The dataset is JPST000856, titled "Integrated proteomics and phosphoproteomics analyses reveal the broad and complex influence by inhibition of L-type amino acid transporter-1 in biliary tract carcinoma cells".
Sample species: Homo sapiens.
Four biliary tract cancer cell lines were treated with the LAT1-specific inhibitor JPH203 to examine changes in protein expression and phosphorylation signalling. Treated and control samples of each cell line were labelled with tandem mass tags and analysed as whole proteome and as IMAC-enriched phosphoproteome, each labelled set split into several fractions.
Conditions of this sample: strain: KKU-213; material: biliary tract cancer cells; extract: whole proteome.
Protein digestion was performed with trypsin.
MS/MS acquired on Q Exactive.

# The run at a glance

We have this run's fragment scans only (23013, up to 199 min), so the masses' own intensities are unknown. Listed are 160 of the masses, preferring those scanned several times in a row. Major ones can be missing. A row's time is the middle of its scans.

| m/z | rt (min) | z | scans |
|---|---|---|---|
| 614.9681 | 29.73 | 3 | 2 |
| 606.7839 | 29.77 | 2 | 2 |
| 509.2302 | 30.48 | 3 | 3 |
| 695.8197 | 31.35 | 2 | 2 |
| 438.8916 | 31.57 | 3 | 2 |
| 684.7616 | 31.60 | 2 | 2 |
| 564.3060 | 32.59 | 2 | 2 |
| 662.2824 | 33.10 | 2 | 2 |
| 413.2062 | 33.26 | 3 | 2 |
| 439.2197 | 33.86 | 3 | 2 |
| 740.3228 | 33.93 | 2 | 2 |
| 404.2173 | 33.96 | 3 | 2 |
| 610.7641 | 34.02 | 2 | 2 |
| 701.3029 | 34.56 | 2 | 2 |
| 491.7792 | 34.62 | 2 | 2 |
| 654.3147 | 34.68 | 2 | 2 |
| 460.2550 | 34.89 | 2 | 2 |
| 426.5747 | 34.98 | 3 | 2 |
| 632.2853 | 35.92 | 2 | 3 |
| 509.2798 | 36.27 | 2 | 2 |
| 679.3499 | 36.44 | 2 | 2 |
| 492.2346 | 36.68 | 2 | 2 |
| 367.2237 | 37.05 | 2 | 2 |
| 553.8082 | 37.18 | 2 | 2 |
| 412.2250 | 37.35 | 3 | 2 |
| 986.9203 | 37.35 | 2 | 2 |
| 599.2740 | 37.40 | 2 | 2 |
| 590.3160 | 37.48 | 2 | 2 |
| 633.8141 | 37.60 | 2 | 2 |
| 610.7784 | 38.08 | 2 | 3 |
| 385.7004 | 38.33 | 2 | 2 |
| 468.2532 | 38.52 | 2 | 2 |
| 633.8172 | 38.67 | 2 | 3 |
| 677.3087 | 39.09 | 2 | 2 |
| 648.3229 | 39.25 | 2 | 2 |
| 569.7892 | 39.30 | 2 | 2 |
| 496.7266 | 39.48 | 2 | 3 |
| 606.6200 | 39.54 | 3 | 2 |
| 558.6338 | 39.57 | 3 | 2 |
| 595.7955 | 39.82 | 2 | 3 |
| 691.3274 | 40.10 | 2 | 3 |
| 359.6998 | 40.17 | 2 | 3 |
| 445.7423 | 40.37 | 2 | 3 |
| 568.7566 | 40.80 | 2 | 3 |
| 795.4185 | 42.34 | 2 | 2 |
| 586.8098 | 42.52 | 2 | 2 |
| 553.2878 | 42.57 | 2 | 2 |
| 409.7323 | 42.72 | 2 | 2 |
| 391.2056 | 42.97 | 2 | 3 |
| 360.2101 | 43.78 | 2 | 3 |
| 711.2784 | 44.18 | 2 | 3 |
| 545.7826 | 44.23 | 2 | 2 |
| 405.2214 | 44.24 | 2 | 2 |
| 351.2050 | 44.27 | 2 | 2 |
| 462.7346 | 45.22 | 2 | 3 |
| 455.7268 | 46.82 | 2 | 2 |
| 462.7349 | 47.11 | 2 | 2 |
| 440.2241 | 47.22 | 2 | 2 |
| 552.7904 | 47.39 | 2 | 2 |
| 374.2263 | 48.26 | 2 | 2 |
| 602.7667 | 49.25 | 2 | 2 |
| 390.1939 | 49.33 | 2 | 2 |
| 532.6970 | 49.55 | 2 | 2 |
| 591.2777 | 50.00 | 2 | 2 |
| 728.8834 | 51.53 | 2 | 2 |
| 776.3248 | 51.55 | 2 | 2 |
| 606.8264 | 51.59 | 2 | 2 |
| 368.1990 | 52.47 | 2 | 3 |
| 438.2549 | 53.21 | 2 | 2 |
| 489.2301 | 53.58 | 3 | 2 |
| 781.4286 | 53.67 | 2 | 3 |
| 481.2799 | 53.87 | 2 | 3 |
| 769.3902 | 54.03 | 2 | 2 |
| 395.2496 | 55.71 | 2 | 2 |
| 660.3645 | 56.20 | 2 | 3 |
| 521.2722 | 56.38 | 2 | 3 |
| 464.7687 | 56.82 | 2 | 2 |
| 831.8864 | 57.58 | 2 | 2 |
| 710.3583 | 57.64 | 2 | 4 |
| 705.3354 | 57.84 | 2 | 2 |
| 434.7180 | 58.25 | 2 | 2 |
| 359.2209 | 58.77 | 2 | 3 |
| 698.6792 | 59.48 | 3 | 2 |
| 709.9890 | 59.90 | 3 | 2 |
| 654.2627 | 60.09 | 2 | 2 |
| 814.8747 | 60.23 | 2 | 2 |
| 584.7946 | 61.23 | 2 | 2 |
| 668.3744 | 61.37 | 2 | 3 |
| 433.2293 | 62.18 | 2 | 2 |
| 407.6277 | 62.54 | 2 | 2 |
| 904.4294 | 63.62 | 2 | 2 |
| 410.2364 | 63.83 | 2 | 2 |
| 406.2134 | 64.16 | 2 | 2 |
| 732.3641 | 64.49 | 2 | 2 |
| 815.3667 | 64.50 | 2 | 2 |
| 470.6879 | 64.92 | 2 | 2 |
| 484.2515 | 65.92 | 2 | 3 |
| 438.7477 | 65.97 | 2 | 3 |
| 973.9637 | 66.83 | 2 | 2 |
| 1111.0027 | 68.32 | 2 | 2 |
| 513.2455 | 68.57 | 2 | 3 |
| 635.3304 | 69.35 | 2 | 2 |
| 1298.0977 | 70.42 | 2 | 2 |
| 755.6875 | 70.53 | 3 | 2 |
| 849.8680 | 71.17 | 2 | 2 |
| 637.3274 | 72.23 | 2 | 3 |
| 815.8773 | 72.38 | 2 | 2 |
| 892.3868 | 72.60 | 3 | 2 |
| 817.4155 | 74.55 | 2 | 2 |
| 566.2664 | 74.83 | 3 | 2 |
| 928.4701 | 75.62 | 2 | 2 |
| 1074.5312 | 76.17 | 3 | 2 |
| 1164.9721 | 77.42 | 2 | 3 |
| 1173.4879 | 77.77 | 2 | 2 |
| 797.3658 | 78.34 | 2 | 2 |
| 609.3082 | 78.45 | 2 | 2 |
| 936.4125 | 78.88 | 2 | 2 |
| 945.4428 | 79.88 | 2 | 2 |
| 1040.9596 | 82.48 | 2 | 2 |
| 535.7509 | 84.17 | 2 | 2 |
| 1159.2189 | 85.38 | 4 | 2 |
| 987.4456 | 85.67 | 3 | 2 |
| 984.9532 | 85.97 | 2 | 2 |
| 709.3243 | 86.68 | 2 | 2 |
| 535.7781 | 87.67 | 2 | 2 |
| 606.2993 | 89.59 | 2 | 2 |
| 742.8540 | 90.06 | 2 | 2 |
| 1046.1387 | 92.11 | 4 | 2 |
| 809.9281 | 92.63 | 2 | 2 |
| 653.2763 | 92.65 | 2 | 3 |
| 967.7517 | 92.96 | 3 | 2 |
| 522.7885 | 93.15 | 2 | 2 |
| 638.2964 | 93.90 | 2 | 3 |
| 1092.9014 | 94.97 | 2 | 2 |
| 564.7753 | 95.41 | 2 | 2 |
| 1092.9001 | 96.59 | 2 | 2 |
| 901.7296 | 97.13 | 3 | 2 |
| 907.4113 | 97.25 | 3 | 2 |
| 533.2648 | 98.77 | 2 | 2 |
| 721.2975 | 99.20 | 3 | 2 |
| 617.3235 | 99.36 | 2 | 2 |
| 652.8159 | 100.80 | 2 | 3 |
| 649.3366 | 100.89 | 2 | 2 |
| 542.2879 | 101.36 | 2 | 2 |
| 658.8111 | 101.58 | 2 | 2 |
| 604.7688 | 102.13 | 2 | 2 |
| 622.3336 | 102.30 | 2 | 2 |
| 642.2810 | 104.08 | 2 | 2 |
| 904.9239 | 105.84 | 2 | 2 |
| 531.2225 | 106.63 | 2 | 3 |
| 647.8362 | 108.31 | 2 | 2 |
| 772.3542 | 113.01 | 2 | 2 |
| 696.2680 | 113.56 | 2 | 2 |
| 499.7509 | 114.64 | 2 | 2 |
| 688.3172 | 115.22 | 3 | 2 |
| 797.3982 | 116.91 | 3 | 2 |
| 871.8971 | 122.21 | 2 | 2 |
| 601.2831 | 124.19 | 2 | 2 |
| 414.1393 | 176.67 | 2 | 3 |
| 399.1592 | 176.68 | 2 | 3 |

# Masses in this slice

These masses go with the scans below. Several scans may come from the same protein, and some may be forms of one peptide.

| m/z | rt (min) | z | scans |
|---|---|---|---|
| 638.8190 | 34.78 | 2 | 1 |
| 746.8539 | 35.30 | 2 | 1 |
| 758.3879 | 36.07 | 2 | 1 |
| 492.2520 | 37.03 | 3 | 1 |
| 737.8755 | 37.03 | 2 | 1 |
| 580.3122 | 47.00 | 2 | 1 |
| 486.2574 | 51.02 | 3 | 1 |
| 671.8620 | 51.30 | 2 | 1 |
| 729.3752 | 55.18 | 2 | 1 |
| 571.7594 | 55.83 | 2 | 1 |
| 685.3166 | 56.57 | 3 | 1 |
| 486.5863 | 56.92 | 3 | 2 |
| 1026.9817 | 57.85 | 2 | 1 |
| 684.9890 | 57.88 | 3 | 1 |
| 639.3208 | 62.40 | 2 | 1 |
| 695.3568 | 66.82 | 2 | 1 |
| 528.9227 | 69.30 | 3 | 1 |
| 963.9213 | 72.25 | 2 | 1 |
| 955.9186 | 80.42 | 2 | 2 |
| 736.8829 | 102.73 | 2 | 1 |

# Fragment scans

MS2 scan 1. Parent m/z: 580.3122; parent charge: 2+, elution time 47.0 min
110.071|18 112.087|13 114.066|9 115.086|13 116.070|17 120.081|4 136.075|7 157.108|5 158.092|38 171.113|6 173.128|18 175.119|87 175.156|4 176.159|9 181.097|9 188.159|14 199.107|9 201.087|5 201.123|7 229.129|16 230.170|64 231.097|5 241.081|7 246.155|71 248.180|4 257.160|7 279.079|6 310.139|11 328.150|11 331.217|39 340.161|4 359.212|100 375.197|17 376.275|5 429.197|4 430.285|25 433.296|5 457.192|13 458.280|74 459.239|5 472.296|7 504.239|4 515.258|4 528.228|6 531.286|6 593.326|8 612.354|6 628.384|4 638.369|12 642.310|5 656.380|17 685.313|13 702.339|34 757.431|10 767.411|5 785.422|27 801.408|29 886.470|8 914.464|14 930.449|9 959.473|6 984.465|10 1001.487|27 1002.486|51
Peptide candidates: {"(+229.16)-EVPTEEAR": "99%"}
Protein: Ras-related protein Rab-25 (RAB25, P57735)
Annotation: 175.119 -> y1 +R, 246.155 -> y2 +A, 375.197 -> y3 +E, 504.239 -> y4 +E, 702.339 -> y6 +PT, 801.408 -> y7 +V, 359.212 -> b1 +(+229.16)-E, 458.280 -> b2 +V, 656.380 -> b4 +PT, 785.422 -> b5 +E, 914.464 -> b6 +E, 157.108 -> y1-18, 158.092 -> y1-17, 229.129 -> y2-17, 685.313 -> y6-17, 638.369 -> b4-18, 767.411 -> b5-18, 331.217 -> a1, 430.285 -> a2, 628.384 -> a4, 757.431 -> a5, 886.470 -> a6, 171.113 -> int(PT-28), 181.097 -> int(PT-18), 199.107 -> int(PT), 201.087 -> int(EA), 231.097 -> int(TE), 310.139 -> int(PTE-18), 328.150 -> int(PTE), 457.192 -> int(PTEE), 528.228 -> int(PTEEA), 112.087 -> imm(R-17), 230.170 -> tag ion

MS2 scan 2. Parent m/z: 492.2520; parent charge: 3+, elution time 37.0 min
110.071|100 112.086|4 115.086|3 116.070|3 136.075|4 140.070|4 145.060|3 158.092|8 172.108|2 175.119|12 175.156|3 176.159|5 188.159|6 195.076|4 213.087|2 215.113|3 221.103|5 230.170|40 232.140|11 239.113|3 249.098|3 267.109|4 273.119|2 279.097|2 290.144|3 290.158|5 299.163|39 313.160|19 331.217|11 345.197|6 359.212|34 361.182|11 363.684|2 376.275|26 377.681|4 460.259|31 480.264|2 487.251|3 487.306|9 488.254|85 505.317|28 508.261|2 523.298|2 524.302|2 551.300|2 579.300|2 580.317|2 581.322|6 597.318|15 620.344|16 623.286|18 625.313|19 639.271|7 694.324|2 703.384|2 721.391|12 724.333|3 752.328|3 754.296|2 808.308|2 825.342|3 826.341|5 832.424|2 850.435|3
Peptide candidates: {"(+229.16)-EEHETDEK(+229.16)": "99%"}
Protein: U2 snRNP-associated SURP motif-containing protein (U2SURP, O15042)
Annotation: 376.275 -> y1 +K(+229.16), 505.317 -> y2 +E, 620.344 -> y3 +D, 721.391 -> y4 +T, 850.435 -> y5 +E, 359.212 -> b1 +(+229.16)-E, 488.254 -> b2 +E, 625.313 -> b3 +H, 313.160 -> b3(2+), 377.681 -> b4(2+) +E, 487.306 -> y2-18, 703.384 -> y4-18, 832.424 -> y5-18, 331.217 -> a1, 460.259 -> a2, 597.318 -> a3, 239.113 -> int(EH-28), 249.098 -> int(EH-18), 267.109 -> int(EH), 110.071 -> imm(H), 230.170 -> tag ion

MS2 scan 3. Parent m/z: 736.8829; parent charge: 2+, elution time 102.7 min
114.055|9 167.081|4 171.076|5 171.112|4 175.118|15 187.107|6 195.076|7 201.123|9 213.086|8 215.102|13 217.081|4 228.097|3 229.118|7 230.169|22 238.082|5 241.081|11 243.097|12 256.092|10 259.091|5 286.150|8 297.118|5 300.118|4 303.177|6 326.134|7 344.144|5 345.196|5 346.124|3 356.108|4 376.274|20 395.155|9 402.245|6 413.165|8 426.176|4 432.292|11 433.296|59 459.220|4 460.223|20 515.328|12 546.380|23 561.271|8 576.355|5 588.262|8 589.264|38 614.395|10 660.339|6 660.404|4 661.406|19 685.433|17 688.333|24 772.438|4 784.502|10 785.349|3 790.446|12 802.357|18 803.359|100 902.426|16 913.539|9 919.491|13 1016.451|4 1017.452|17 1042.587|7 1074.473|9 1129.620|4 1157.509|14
Peptide candidates: {"(+42.01)-AETSEEVAVLVQR": "99%"}
Protein: Protein prenyltransferase alpha subunit repeat-containing protein 1 (PTAR1, Q7Z6K3)
Annotation: 175.118 -> y1 +R, 303.177 -> y2 +Q, 402.245 -> y3 +V, 515.328 -> y4 +L, 614.395 -> y5 +V, 685.433 -> y6 +A, 784.502 -> y7 +V, 913.539 -> y8 +E, 1042.587 -> y9 +E, 1129.620 -> y10 +S, 114.055 -> b1 +(+42.01)-A, 243.097 -> b2 +E, 344.144 -> b3 +T, 286.150 -> y2-17, 326.134 -> b3-18, 413.165 -> b4-18, 215.102 -> a2, 346.124 -> int(SEE)

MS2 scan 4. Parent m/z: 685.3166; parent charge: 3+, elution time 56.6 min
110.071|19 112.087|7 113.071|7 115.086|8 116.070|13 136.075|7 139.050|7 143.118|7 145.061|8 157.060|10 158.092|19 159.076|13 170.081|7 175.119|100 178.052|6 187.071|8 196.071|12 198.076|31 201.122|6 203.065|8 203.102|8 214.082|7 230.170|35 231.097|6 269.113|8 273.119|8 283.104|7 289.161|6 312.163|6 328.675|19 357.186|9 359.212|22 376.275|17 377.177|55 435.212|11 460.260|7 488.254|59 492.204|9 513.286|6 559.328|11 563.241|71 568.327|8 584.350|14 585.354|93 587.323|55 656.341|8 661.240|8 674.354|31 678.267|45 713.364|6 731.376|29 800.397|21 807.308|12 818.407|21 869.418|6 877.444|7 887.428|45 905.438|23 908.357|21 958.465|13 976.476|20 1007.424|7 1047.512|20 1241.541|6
Peptide candidates: {"(+229.16)-EEVSGSSAAVTEN(+0.98)ADSDR": "99%"}
Protein: Protein ITPRID2 (ITPRID2, P28290)
Annotation: 175.119 -> y1 +R, 377.177 -> y3 +SD, 492.204 -> y4 +D, 563.241 -> y5 +A, 678.267 -> y6 +N(+0.98), 807.308 -> y7 +E, 908.357 -> y8 +T, 1007.424 -> y9 +V, 359.212 -> b1 +(+229.16)-E, 488.254 -> b2 +E, 587.323 -> b3 +V, 674.354 -> b4 +S, 731.376 -> b5 +G, 818.407 -> b6 +S, 905.438 -> b7 +S, 976.476 -> b8 +A, 1047.512 -> b9 +A, 158.092 -> y1-17, 273.119 -> y2-17, 661.240 -> y6-17, 656.341 -> b4-18, 713.364 -> b5-18, 800.397 -> b6-18, 887.428 -> b7-18, 958.465 -> b8-18, 460.260 -> a2, 559.328 -> a3, 877.444 -> a7, 145.061 -> int(SG), 159.076 -> int(SA), 187.071 -> int(N(+0.98)A), 201.122 -> int(VT), 203.065 -> int(DS), 203.102 -> int(TE-28), 231.097 -> int(TE), 112.087 -> imm(R-17), 230.170 -> tag ion

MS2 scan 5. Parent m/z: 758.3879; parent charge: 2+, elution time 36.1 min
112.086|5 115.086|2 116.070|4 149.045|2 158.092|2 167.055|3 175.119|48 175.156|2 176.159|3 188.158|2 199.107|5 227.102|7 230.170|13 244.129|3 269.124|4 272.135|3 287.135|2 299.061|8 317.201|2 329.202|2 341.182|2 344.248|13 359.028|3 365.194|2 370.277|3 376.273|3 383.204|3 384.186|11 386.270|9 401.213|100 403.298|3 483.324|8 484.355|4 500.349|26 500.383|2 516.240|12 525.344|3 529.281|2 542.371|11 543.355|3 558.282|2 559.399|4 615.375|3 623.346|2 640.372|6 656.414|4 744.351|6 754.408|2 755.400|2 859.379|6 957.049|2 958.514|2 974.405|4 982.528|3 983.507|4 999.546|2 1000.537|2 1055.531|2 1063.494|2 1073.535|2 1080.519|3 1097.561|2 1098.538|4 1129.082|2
Peptide candidates: {"(+229.16)-RRN(+0.98)DLDDPER": "98%"}
Protein: Splicing factor 3B subunit 3 (SF3B3, Q15393)
Annotation: 175.119 -> y1 +R, 401.213 -> y3 +PE, 516.240 -> y4 +D, 744.351 -> y6 +LD, 859.379 -> y7 +D, 974.405 -> y8 +N(+0.98), 386.270 -> b1 +(+229.16)-R, 542.371 -> b2 +R, 1000.537 -> b6, 558.282 -> b7(2+) +D, 158.092 -> y1-17, 287.135 -> y2-17, 383.204 -> y3-18, 384.186 -> y3-17, 525.344 -> b2-17, 640.372 -> b3-17, 754.408 -> b4-18, 755.400 -> b4-17, 982.528 -> b6-18, 983.507 -> b6-17, 1097.561 -> b7-18, 1098.538 -> b7-17, 199.107 -> int(PE-28), 227.102 -> int(PE), 272.135 -> int(RN(+0.98)), 112.086 -> imm(R-17), 230.170 -> tag ion

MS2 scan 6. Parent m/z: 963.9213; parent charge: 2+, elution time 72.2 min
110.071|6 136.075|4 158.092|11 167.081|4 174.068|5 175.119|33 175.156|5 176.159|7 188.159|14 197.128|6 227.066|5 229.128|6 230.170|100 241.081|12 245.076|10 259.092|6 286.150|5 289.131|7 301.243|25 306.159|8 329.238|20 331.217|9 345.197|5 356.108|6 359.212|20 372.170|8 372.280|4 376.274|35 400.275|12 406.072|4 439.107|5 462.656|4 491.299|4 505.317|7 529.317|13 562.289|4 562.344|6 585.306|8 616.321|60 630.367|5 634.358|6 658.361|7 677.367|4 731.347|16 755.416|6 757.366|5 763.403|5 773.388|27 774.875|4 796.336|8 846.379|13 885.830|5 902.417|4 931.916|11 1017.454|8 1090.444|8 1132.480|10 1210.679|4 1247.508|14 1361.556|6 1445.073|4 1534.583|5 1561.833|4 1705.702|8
Peptide candidates: {"(+229.16)-VAEEDEDDDGGIM(+15.99)MR": "98%"}
Protein: Sodium/hydrogen exchanger 1 (SLC9A1, P19634)
Annotation: 175.119 -> y1 +R, 306.159 -> y2 +M, 329.238 -> b1 +(+229.16)-V, 400.275 -> b2 +A, 529.317 -> b3 +E, 658.361 -> b4 +E, 773.388 -> b5 +D, 1017.454 -> b7 +ED, 1132.480 -> b8 +D, 1247.508 -> b9 +D, 1361.556 -> b11 +GG, 158.092 -> y1-17, 289.131 -> y2-17, 616.321 -> y6-64, 731.347 -> y7-64, 846.379 -> y8-64, 1090.444 -> y10-64, 1534.583 -> y14-64, 301.243 -> a1, 372.280 -> a2, 630.367 -> a4, 931.916 -> precursor-64(2+), 230.170 -> tag ion

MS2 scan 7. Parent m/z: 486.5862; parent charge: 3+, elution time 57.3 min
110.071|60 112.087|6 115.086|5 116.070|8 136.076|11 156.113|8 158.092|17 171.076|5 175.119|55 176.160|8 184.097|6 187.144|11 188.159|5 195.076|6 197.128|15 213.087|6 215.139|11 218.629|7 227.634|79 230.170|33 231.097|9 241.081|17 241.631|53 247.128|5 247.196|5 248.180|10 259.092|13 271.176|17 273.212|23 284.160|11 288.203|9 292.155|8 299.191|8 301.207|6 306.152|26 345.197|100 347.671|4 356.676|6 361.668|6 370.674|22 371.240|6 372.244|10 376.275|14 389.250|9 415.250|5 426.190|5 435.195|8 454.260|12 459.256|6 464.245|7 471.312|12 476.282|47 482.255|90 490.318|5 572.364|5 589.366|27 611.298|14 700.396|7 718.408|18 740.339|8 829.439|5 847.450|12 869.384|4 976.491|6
Peptide candidates: {"(+229.16)-N(+0.98)HEEEISTLR": "99%"}
Protein: Keratin, type I cytoskeletal 19 (KRT19, P08727) (or a close relative)
Annotation: 175.119 -> y1 +R, 288.203 -> y2 +L, 389.250 -> y3 +T, 476.282 -> y4 +S, 589.366 -> y5 +I, 718.408 -> y6 +E, 847.450 -> y7 +E, 976.491 -> y8 +E, 345.197 -> b1 +(+229.16)-N(+0.98), 482.255 -> b2 +H, 241.631 -> b2(2+), 611.298 -> b3 +E, 306.152 -> b3(2+), 740.339 -> b4 +E, 370.674 -> b4(2+), 869.384 -> b5 +E, 435.195 -> b5(2+), 158.092 -> y1-17, 271.176 -> y2-17, 371.240 -> y3-18, 459.256 -> y4-17, 700.396 -> y6-18, 829.439 -> y7-18, 464.245 -> b2-18, 361.668 -> b4-18(2+), 426.190 -> b5-18(2+), 454.260 -> a2, 187.144 -> int(TL-28), 197.128 -> int(TL-18), 215.139 -> int(TL), 231.097 -> int(EE-28), 241.081 -> int(EE-18), 259.092 -> int(EE), 110.071 -> imm(H), 112.087 -> imm(R-17), 230.170 -> tag ion

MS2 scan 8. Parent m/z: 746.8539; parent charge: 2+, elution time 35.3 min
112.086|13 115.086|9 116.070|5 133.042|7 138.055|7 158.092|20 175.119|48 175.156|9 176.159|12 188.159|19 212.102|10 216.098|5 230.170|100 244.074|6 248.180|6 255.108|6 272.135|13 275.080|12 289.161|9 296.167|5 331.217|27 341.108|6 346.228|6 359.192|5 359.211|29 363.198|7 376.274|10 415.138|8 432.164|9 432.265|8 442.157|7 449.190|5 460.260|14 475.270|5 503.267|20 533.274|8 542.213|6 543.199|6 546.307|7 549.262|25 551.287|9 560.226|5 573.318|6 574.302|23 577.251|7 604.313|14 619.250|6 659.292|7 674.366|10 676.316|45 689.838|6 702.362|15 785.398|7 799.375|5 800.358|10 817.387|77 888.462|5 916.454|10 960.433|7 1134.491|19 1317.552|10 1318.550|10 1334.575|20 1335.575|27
Peptide candidates: {"(+229.16)-ETNQDVQC(+57.02)NR": "99%"}
Protein: N-acetyltransferase ESCO1 (ESCO1, Q5FWF5)
Annotation: 175.119 -> y1 +R, 289.161 -> y2 +N, 449.190 -> y3 +C(+57.02), 577.251 -> y4 +Q, 676.316 -> y5 +V, 1134.491 -> y9, 359.211 -> b1 +(+229.16)-E, 460.260 -> b2 +T, 574.302 -> b3 +N, 702.362 -> b4 +Q, 817.387 -> b5 +D, 916.454 -> b6 +V, 158.092 -> y1-17, 272.135 -> y2-17, 432.164 -> y3-17, 560.226 -> y4-17, 659.292 -> y5-17, 799.375 -> b5-18, 800.358 -> b5-17, 331.217 -> a1, 432.265 -> a2, 546.307 -> a3, 674.366 -> a4, 888.462 -> a6, 216.098 -> int(TN), 275.080 -> int(C(+57.02)N), 112.086 -> imm(R-17), 133.042 -> imm(C(cam)), 230.170 -> tag ion

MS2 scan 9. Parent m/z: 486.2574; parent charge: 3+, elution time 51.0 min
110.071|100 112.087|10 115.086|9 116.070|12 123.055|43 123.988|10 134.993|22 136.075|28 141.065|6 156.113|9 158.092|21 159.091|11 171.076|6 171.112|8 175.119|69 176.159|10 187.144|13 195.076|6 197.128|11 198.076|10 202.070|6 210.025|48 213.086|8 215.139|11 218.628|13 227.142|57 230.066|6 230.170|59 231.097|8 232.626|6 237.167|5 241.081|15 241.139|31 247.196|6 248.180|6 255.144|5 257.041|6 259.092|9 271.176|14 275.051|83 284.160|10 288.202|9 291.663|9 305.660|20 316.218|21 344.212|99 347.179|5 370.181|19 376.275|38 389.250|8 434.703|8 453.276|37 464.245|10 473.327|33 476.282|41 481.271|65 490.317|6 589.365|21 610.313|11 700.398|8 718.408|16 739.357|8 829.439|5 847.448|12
Compared with scan 7, this peptide measures about 0.99 Da lighter. Recurring here: scan 7's y1, y2, y3, y4, y5, y6 and y7. Moved by the same mass, divided by the ion's charge: scan 7's b1 to 344.212, b2 to 481.271, b2(2+) to 241.139, b3 to 610.313, b3(2+) to 305.660.
Peptide candidates: {"(+229.16)-NHEEEISTLR": "99%"}
Protein: Keratin, type I cytoskeletal 19 (KRT19, P08727) (or a close relative)
Annotation: 175.119 -> y1 +R, 288.202 -> y2 +L, 389.250 -> y3 +T, 476.282 -> y4 +S, 589.365 -> y5 +I, 718.408 -> y6 +E, 847.448 -> y7 +E, 344.212 -> b1 +(+229.16)-N, 481.271 -> b2 +H, 241.139 -> b2(2+), 610.313 -> b3 +E, 305.660 -> b3(2+), 739.357 -> b4 +E, 370.181 -> b4(2+), 434.703 -> b5(2+) +E, 158.092 -> y1-17, 271.176 -> y2-17, 700.398 -> y6-18, 829.439 -> y7-18, 464.245 -> b2-17, 232.626 -> b2-17(2+), 316.218 -> a1, 453.276 -> a2, 187.144 -> int(TL-28), 197.128 -> int(TL-18), 215.139 -> int(TL), 231.097 -> int(EE-28), 241.081 -> int(EE-18), 259.092 -> int(EE), 110.071 -> imm(H), 112.087 -> imm(R-17), 230.170 -> tag ion

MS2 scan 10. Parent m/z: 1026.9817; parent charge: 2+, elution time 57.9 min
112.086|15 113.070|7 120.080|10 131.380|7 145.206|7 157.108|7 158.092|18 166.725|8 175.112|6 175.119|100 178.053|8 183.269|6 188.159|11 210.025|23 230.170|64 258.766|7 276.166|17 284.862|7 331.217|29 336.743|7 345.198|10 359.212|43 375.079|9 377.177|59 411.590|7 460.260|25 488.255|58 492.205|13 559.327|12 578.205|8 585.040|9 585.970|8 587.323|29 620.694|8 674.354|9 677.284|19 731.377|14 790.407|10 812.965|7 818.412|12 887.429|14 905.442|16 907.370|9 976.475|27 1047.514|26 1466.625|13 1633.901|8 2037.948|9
Relative to scan 4, the neutral mass is about 0.98 Da lighter. Shared peaks include that scan's b5, b6, b7, b8, b9, y1, y3 and y4. Moved by the same mass: scan 4's y6 to 677.284, y8 to 907.370.
Peptide candidates: {"(+229.16)-EEVSGSSAAVTENADSDR": "99%"}
Protein: Protein ITPRID2 (ITPRID2, P28290)
Annotation: 175.119 -> y1 +R, 377.177 -> y3 +SD, 492.205 -> y4 +D, 677.284 -> y6 +NA, 907.370 -> y8 +TE, 1466.625 -> y15, 359.212 -> b1 +(+229.16)-E, 488.255 -> b2 +E, 587.323 -> b3 +V, 674.354 -> b4 +S, 731.377 -> b5 +G, 818.412 -> b6 +S, 905.442 -> b7 +S, 976.475 -> b8 +A, 1047.514 -> b9 +A, 157.108 -> y1-18, 158.092 -> y1-17, 887.429 -> b7-18, 331.217 -> a1, 460.260 -> a2, 559.327 -> a3, 112.086 -> imm(R-17), 230.170 -> tag ion

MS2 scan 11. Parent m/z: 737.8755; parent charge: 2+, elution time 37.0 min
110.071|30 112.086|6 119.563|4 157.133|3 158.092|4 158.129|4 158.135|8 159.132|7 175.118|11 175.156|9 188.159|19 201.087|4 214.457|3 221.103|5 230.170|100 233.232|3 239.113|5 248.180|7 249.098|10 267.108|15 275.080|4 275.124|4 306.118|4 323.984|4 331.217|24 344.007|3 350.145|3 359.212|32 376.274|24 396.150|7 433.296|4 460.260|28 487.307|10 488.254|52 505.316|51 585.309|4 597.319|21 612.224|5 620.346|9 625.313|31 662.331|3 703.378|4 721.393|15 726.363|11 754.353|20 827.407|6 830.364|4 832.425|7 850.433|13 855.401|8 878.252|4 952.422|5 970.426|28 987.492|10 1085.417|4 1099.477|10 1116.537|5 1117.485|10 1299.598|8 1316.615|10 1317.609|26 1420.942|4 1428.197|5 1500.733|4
The same neutral mass as scan 2, in a different charge state and at about the same time. The peaks in common include scan 2's b1, b2, b3, y1, y2, y3, y4 and y5.
Peptide candidates: {"(+229.16)-EEHETDEK(+229.16)": "99%"}
Protein: U2 snRNP-associated SURP motif-containing protein (U2SURP, O15042)
Annotation: 376.274 -> y1 +K(+229.16), 505.316 -> y2 +E, 620.346 -> y3 +D, 721.393 -> y4 +T, 850.433 -> y5 +E, 987.492 -> y6 +H, 1116.537 -> y7 +E, 359.212 -> b1 +(+229.16)-E, 488.254 -> b2 +E, 625.313 -> b3 +H, 754.353 -> b4 +E, 855.401 -> b5 +T, 970.426 -> b6 +D, 1099.477 -> b7 +E, 487.307 -> y2-18, 703.378 -> y4-18, 832.425 -> y5-18, 952.422 -> b6-18, 331.217 -> a1, 460.260 -> a2, 597.319 -> a3, 726.363 -> a4, 827.407 -> a5, 239.113 -> int(EH-28), 249.098 -> int(EH-18), 267.108 -> int(EH), 396.150 -> int(EHE), 110.071 -> imm(H), 230.170 -> tag ion

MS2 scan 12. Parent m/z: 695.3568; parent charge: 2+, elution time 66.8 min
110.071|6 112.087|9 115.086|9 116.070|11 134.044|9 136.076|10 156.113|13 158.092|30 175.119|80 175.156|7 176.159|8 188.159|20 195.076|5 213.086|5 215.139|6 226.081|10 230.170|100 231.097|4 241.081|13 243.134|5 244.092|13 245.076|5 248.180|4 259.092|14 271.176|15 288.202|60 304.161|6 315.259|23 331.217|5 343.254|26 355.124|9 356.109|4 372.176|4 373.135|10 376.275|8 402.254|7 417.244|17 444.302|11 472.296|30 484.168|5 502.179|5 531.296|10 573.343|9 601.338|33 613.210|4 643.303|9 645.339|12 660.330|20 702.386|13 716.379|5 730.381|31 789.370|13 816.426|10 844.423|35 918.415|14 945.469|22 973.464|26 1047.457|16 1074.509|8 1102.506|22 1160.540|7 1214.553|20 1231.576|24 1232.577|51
Peptide candidates: {"(+229.16)-LEEENEELR": "99%"}
Protein: Microtubule cross-linking factor 2 (MTCL2, O94964)
Annotation: 175.119 -> y1 +R, 288.202 -> y2 +L, 417.244 -> y3 +E, 660.330 -> y5 +NE, 789.370 -> y6 +E, 918.415 -> y7 +E, 1047.457 -> y8 +E, 343.254 -> b1 +(+229.16)-L, 472.296 -> b2 +E, 601.338 -> b3 +E, 730.381 -> b4 +E, 844.423 -> b5 +N, 973.464 -> b6 +E, 1102.506 -> b7 +E, 158.092 -> y1-17, 271.176 -> y2-17, 643.303 -> y5-17, 315.259 -> a1, 444.302 -> a2, 573.343 -> a3, 702.386 -> a4, 816.426 -> a5, 945.469 -> a6, 1074.509 -> a7, 215.139 -> int(EL-28), 226.081 -> int(EN-18), 231.097 -> int(EE-28), 241.081 -> int(EE-18), 243.134 -> int(EL), 244.092 -> int(EN), 259.092 -> int(EE), 355.124 -> int(EEN-18), 372.176 -> int(EEL), 373.135 -> int(EEN), 502.179 -> int(EEEN), 112.087 -> imm(R-17), 230.170 -> tag ion

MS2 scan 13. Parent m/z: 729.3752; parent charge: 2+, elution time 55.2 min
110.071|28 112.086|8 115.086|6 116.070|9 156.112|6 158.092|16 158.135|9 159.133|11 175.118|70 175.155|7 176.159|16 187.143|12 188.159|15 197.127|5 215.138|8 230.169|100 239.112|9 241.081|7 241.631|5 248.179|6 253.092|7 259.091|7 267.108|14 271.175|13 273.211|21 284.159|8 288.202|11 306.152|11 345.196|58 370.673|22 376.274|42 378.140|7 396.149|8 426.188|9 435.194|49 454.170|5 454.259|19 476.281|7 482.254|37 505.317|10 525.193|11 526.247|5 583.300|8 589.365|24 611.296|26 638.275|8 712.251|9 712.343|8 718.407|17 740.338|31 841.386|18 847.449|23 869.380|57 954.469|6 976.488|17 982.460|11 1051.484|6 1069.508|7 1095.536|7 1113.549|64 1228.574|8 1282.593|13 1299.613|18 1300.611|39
Same neutral mass as scan 7, in a different charge state, but 2 min earlier. The peaks in common include that scan's b5(2+), y1, y2, y4, y5, y6, y7 and y8.
Peptide candidates: {"(+229.16)-N(+0.98)HEEEISTLR": "99%"}
Protein: Keratin, type I cytoskeletal 19 (KRT19, P08727) (or a close relative)
Annotation: 175.118 -> y1 +R, 288.202 -> y2 +L, 476.281 -> y4 +ST, 589.365 -> y5 +I, 718.407 -> y6 +E, 847.449 -> y7 +E, 976.488 -> y8 +E, 1113.549 -> y9 +H, 345.196 -> b1 +(+229.16)-N(+0.98), 482.254 -> b2 +H, 611.296 -> b3 +E, 740.338 -> b4 +E, 869.380 -> b5 +E, 435.194 -> b5(2+), 982.460 -> b6 +I, 158.092 -> y1-17, 271.175 -> y2-17, 1095.536 -> y9-18, 426.188 -> b5-18(2+), 1051.484 -> b7-18, 526.247 -> b7-18(2+), 454.259 -> a2, 583.300 -> a3, 712.343 -> a4, 841.386 -> a5, 954.469 -> a6, 187.143 -> int(TL-28), 197.127 -> int(TL-18), 215.138 -> int(TL), 239.112 -> int(HE-28), 241.081 -> int(EE-18), 259.091 -> int(EE), 267.108 -> int(HE), 378.140 -> int(HEE-18), 396.149 -> int(HEE), 525.193 -> int(HEEE), 110.071 -> imm(H), 112.086 -> imm(R-17), 230.169 -> tag ion

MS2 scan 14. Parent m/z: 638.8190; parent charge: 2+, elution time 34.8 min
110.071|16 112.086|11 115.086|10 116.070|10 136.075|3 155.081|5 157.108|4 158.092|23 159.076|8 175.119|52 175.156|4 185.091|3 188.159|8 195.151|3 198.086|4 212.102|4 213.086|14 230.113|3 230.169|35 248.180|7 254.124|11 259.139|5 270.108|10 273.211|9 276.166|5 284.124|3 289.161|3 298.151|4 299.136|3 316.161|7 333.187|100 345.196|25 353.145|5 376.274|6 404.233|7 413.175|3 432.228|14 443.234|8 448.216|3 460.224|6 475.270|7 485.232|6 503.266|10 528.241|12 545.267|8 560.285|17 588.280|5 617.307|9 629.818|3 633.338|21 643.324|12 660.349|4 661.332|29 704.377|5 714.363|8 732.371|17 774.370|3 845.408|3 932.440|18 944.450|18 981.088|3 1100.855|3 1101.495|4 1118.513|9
Peptide candidates: {"(+229.16)-DSAGTAPN(+0.98)GTR": "99%"}
Protein: DnaJ homolog subfamily C member 14 (DNAJC14, Q6Y2X3)
Annotation: 175.119 -> y1 +R, 276.166 -> y2 +T, 333.187 -> y3 +G, 448.216 -> y4 +N(+0.98), 545.267 -> y5 +P, 774.370 -> y8 +GTA, 845.408 -> y9 +A, 932.440 -> y10 +S, 345.196 -> b1 +(+229.16)-D, 432.228 -> b2 +S, 503.266 -> b3 +A, 560.285 -> b4 +G, 661.332 -> b5 +T, 732.371 -> b6 +A, 944.450 -> b8 +PN(+0.98), 157.108 -> y1-18, 158.092 -> y1-17, 259.139 -> y2-17, 316.161 -> y3-17, 528.241 -> y5-17, 643.324 -> b5-18, 714.363 -> b6-18, 404.233 -> a2, 475.270 -> a3, 633.338 -> a5, 704.377 -> a6, 629.818 -> precursor-18(2+), 159.076 -> int(SA), 185.091 -> int(PN(+0.98)-28), 212.102 -> int(AGT-18), 213.086 -> int(PN(+0.98)), 230.113 -> int(AGT), 270.108 -> int(PN(+0.98)G), 284.124 -> int(APN(+0.98)), 112.086 -> imm(R-17), 230.169 -> tag ion

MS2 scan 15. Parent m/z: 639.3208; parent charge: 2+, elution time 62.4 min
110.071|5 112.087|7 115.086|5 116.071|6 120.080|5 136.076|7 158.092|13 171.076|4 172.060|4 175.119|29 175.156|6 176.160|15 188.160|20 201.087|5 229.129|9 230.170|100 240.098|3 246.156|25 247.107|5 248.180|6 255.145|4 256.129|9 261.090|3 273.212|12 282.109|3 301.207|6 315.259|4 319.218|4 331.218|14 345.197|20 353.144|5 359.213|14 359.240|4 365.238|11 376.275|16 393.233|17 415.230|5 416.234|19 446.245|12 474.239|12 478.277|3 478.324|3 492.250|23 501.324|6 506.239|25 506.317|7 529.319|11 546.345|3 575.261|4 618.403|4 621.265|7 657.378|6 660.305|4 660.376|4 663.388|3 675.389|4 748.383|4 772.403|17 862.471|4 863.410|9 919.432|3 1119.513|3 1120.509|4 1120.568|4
Peptide candidates: {"(+229.16)-EGLQN(+0.98)MEAR": "99%"}
Protein: Stress-induced-phosphoprotein 1 (STIP1, P31948)
Annotation: 175.119 -> y1 +R, 246.156 -> y2 +A, 506.239 -> y4 +ME, 621.265 -> y5 +N(+0.98), 919.432 -> y8 +GLQ, 359.213 -> b1 +(+229.16)-E, 416.234 -> b2 +G, 529.319 -> b3 +L, 657.378 -> b4 +Q, 772.403 -> b5 +N(+0.98), 158.092 -> y1-17, 229.129 -> y2-17, 331.218 -> a1, 501.324 -> a3, 112.087 -> imm(R-17), 230.170 -> tag ion

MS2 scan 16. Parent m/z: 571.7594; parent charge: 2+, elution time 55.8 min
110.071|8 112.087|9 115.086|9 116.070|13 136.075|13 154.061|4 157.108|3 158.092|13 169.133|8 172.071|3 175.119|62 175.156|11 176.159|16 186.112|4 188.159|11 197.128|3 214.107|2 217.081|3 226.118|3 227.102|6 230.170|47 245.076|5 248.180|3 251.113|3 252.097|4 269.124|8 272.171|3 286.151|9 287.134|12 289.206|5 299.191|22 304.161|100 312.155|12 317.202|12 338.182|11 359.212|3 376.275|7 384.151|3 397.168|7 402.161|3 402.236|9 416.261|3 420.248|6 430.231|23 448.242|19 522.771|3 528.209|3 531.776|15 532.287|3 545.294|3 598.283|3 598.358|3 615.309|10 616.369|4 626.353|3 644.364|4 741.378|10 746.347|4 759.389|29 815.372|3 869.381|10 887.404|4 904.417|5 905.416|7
Peptide candidates: {"(+229.16)-S(+79.97)MPVDER": "99%"}
Protein: GTP-binding protein RAD (RRAD, P55042)
Annotation: 175.119 -> y1 +R, 304.161 -> y2 +E, 615.309 -> y5 +PVD, 746.347 -> y6 +M, 397.168 -> b1 +(+229.16)-S(+79.97), 528.209 -> b2 +M, 157.108 -> y1-18, 158.092 -> y1-17, 286.151 -> y2-18, 287.134 -> y2-17, 402.161 -> y3-17, 598.283 -> y5-17, 430.231 -> b2-98, 626.353 -> b4-98, 741.378 -> b5-98, 522.771 -> precursor-98(2+), 312.155 -> int(PVD), 112.087 -> imm(R-17), 230.170 -> tag ion

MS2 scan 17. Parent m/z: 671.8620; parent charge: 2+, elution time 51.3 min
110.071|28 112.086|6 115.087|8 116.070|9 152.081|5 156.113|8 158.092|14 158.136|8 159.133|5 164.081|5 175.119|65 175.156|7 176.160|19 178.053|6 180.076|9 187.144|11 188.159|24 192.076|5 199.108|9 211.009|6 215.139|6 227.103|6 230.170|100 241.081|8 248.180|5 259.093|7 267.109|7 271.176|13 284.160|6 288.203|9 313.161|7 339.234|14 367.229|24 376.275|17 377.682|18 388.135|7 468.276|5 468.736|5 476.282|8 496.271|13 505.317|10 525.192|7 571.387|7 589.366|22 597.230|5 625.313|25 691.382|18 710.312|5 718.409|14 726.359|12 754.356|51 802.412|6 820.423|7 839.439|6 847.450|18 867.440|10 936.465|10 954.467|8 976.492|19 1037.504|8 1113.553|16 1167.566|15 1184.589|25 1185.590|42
Compared with scan 9, this peptide measures about 114.04 Da lighter. Recurring here: scan 9's y1, y2, y4, y5, y6 and y7. Shifted by that mass, divided by the ion's charge: scan 9's b2 to 367.229 (b1 here), b3 to 496.271 (b2 here), b4 to 625.313 (b3 here), b5(2+) to 377.682 (b4(2+) here).
Peptide candidates: {"(+229.16)-HEEEISTLR": "99%"}
Protein: Keratin, type I cytoskeletal 19 (KRT19, P08727) (or a close relative)
Annotation: 175.119 -> y1 +R, 288.203 -> y2 +L, 476.282 -> y4 +ST, 589.366 -> y5 +I, 718.409 -> y6 +E, 847.450 -> y7 +E, 976.492 -> y8 +E, 367.229 -> b1 +(+229.16)-H, 496.271 -> b2 +E, 625.313 -> b3 +E, 754.356 -> b4 +E, 377.682 -> b4(2+), 867.440 -> b5 +I, 954.467 -> b6 +S, 158.092 -> y1-17, 271.176 -> y2-17, 936.465 -> b6-18, 468.736 -> b6-18(2+), 1037.504 -> b7-18, 339.234 -> a1, 468.276 -> a2, 726.359 -> a4, 839.439 -> a5, 187.144 -> int(TL-28), 215.139 -> int(TL), 241.081 -> int(EE-18), 259.093 -> int(EE), 388.135 -> int(EEE), 110.071 -> imm(H), 112.086 -> imm(R-17), 230.170 -> tag ion

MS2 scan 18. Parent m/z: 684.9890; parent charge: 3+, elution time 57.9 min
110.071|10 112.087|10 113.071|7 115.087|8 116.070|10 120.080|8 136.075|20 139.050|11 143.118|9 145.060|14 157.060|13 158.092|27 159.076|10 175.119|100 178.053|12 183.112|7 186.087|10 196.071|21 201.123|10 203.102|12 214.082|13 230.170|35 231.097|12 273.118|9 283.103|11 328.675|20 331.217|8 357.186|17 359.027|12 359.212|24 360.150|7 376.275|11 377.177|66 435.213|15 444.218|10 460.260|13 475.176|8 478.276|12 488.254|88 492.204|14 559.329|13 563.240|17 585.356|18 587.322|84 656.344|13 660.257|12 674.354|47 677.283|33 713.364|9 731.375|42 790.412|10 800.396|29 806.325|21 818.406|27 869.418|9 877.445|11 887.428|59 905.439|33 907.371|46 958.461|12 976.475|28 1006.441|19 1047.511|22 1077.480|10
The same neutral mass as scan 10, in a different charge state and at about the same time. Recurring here: scan 10's b7, b8, b9, y1, y3, y4, y6 and y8.
Peptide candidates: {"(+229.16)-EEVSGSSAAVTENADSDR": "99%"}
Protein: Protein ITPRID2 (ITPRID2, P28290)
Annotation: 175.119 -> y1 +R, 377.177 -> y3 +SD, 492.204 -> y4 +D, 563.240 -> y5 +A, 677.283 -> y6 +N, 806.325 -> y7 +E, 907.371 -> y8 +T, 1006.441 -> y9 +V, 1077.480 -> y10 +A, 359.212 -> b1 +(+229.16)-E, 488.254 -> b2 +E, 587.322 -> b3 +V, 674.354 -> b4 +S, 731.375 -> b5 +G, 818.406 -> b6 +S, 905.439 -> b7 +S, 976.475 -> b8 +A, 1047.511 -> b9 +A, 158.092 -> y1-17, 273.118 -> y2-17, 360.150 -> y3-17, 475.176 -> y4-17, 660.257 -> y6-17, 656.344 -> b4-18, 713.364 -> b5-18, 800.396 -> b6-18, 887.428 -> b7-18, 958.461 -> b8-18, 331.217 -> a1, 460.260 -> a2, 559.329 -> a3, 790.412 -> a6, 877.445 -> a7, 145.060 -> int(SG), 159.076 -> int(SA), 183.112 -> int(VT-18), 186.087 -> int(NA), 201.123 -> int(VT), 203.102 -> int(TE-28), 231.097 -> int(TE), 112.087 -> imm(R-17), 230.170 -> tag ion

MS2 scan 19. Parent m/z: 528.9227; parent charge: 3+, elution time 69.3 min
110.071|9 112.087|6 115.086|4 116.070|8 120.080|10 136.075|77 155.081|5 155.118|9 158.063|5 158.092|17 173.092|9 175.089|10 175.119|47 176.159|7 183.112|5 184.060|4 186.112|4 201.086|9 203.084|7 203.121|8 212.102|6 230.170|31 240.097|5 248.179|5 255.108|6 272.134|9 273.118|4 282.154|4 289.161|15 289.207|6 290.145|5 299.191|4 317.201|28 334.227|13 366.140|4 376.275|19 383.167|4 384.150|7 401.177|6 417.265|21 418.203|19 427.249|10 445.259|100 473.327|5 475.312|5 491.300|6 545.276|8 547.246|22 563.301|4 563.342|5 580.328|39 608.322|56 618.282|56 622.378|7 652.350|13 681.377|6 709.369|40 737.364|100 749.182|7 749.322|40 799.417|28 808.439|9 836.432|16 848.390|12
Peptide candidates: {"(+229.16)-SQYEVMAEQN(+0.98)R": "80%", "(+229.16)-SQYEVMAEQ(+0.98)NR": "15%"}
Protein: Keratin, type I cytoskeletal 19 (KRT19, P08727) (or a close relative)
Annotation (first sequence): 175.119 -> y1 +R, 290.145 -> y2 +N(+0.98), 418.203 -> y3 +Q, 547.246 -> y4 +E, 618.282 -> y5 +A, 749.322 -> y6 +M, 848.390 -> y7 +V, 317.201 -> b1 +(+229.16)-S, 445.259 -> b2 +Q, 608.322 -> b3 +Y, 737.364 -> b4 +E, 836.432 -> b5 +V, 158.092 -> y1-17, 272.134 -> y2-18, 273.118 -> y2-17, 401.177 -> y3-17, 427.249 -> b2-18, 289.207 -> a1, 417.265 -> a2, 580.328 -> a3, 709.369 -> a4, 808.439 -> a5, 173.092 -> int(AE-28), 175.089 -> int(MA-28), 201.086 -> int(AE), 203.084 -> int(MA), 112.087 -> imm(R-17), 136.075 -> imm(Y), 230.170 -> tag ion

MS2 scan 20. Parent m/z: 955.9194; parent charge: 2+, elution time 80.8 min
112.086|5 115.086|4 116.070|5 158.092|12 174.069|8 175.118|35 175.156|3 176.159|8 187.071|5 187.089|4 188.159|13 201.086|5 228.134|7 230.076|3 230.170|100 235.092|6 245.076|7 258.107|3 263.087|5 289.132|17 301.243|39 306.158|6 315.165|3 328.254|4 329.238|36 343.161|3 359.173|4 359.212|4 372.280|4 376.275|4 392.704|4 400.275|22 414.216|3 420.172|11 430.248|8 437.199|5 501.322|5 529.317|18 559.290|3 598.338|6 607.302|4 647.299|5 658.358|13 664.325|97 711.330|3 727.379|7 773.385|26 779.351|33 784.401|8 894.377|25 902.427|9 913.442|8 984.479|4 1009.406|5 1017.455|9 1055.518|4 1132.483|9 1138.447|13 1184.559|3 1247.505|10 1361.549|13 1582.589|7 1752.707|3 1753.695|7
Relative to scan 6, this peptide measures about 16.00 Da lighter. Recurring here: that scan's b4, b5, b7, b8, b9, b11, y1 and y2.
Peptide candidates: {"(+229.16)-VAEEDEDDDGGIMMR": "99%"}
Protein: Sodium/hydrogen exchanger 1 (SLC9A1, P19634)
Annotation: 175.118 -> y1 +R, 306.158 -> y2 +M, 437.199 -> y3 +M, 607.302 -> y5 +GI, 664.325 -> y6 +G, 779.351 -> y7 +D, 894.377 -> y8 +D, 1009.406 -> y9 +D, 1138.447 -> y10 +E, 1582.589 -> y14, 329.238 -> b1 +(+229.16)-V, 400.275 -> b2 +A, 529.317 -> b3 +E, 658.358 -> b4 +E, 773.385 -> b5 +D, 902.427 -> b6 +E, 1017.455 -> b7 +D, 1132.483 -> b8 +D, 1247.505 -> b9 +D, 1361.549 -> b11 +GG, 158.092 -> y1-17, 289.132 -> y2-17, 420.172 -> y3-17, 647.299 -> y6-17, 301.243 -> a1, 372.280 -> a2, 501.322 -> a3, 201.086 -> int(AE), 228.134 -> int(GGI), 230.076 -> int(DGG), 235.092 -> int(MM-28), 245.076 -> int(ED), 263.087 -> int(MM), 343.161 -> int(DGGI), 359.173 -> int(GGIM), 112.086 -> imm(R-17), 230.170 -> tag ion

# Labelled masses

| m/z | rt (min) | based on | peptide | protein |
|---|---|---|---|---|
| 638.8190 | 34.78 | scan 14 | (+229.16)-DSAGTAPN(+0.98)GTR | DNAJC14 |
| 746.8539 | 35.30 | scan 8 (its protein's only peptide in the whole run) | (+229.16)-ETNQDVQC(+57.02)NR | ESCO1 (rests on one peptide) |
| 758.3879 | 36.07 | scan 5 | (+229.16)-RRN(+0.98)DLDDPER | SF3B3 |
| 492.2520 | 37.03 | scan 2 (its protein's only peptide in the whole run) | (+229.16)-EEHETDEK(+229.16) | U2SURP (rests on one peptide) |
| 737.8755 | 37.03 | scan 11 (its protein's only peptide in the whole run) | (+229.16)-EEHETDEK(+229.16) | U2SURP (rests on one peptide) |
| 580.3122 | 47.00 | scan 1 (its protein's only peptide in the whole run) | (+229.16)-EVPTEEAR | RAB25 (rests on one peptide) |
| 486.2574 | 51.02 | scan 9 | (+229.16)-NHEEEISTLR | KRT19 (or a close relative) |
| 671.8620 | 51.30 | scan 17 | (+229.16)-HEEEISTLR | KRT19 (or a close relative) |
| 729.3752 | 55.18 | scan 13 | (+229.16)-N(+0.98)HEEEISTLR | KRT19 (or a close relative) |
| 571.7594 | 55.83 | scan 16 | (+229.16)-S(+79.97)MPVDER | RRAD |
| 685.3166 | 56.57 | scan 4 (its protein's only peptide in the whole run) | (+229.16)-EEVSGSSAAVTEN(+0.98)ADSDR | ITPRID2 (rests on one peptide) |
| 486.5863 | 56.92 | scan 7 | (+229.16)-N(+0.98)HEEEISTLR | KRT19 (or a close relative) |
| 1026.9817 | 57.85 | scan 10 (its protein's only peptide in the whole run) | (+229.16)-EEVSGSSAAVTENADSDR | ITPRID2 (rests on one peptide) |
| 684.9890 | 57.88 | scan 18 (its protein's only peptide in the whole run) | (+229.16)-EEVSGSSAAVTENADSDR | ITPRID2 (rests on one peptide) |
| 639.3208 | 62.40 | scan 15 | (+229.16)-EGLQN(+0.98)MEAR | STIP1 |
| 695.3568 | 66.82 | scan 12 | (+229.16)-LEEENEELR | MTCL2 |
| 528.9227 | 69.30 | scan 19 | (+229.16)-SQYEVMAEQN(+0.98)R (site uncertain) | KRT19 (or a close relative) |
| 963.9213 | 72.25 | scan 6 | (+229.16)-VAEEDEDDDGGIM(+15.99)MR | SLC9A1 |
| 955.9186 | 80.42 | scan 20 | (+229.16)-VAEEDEDDDGGIMMR | SLC9A1 |
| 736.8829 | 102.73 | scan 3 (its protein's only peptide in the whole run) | (+42.01)-AETSEEVAVLVQR | PTAR1 (rests on one peptide) |

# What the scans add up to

- Scans 7, 9, 13, 17 and 19: 3 peptides of Keratin, type I cytoskeletal 19 (KRT19, P08727). These scans cover residues 217-226 and 254-264 of its 400 residues.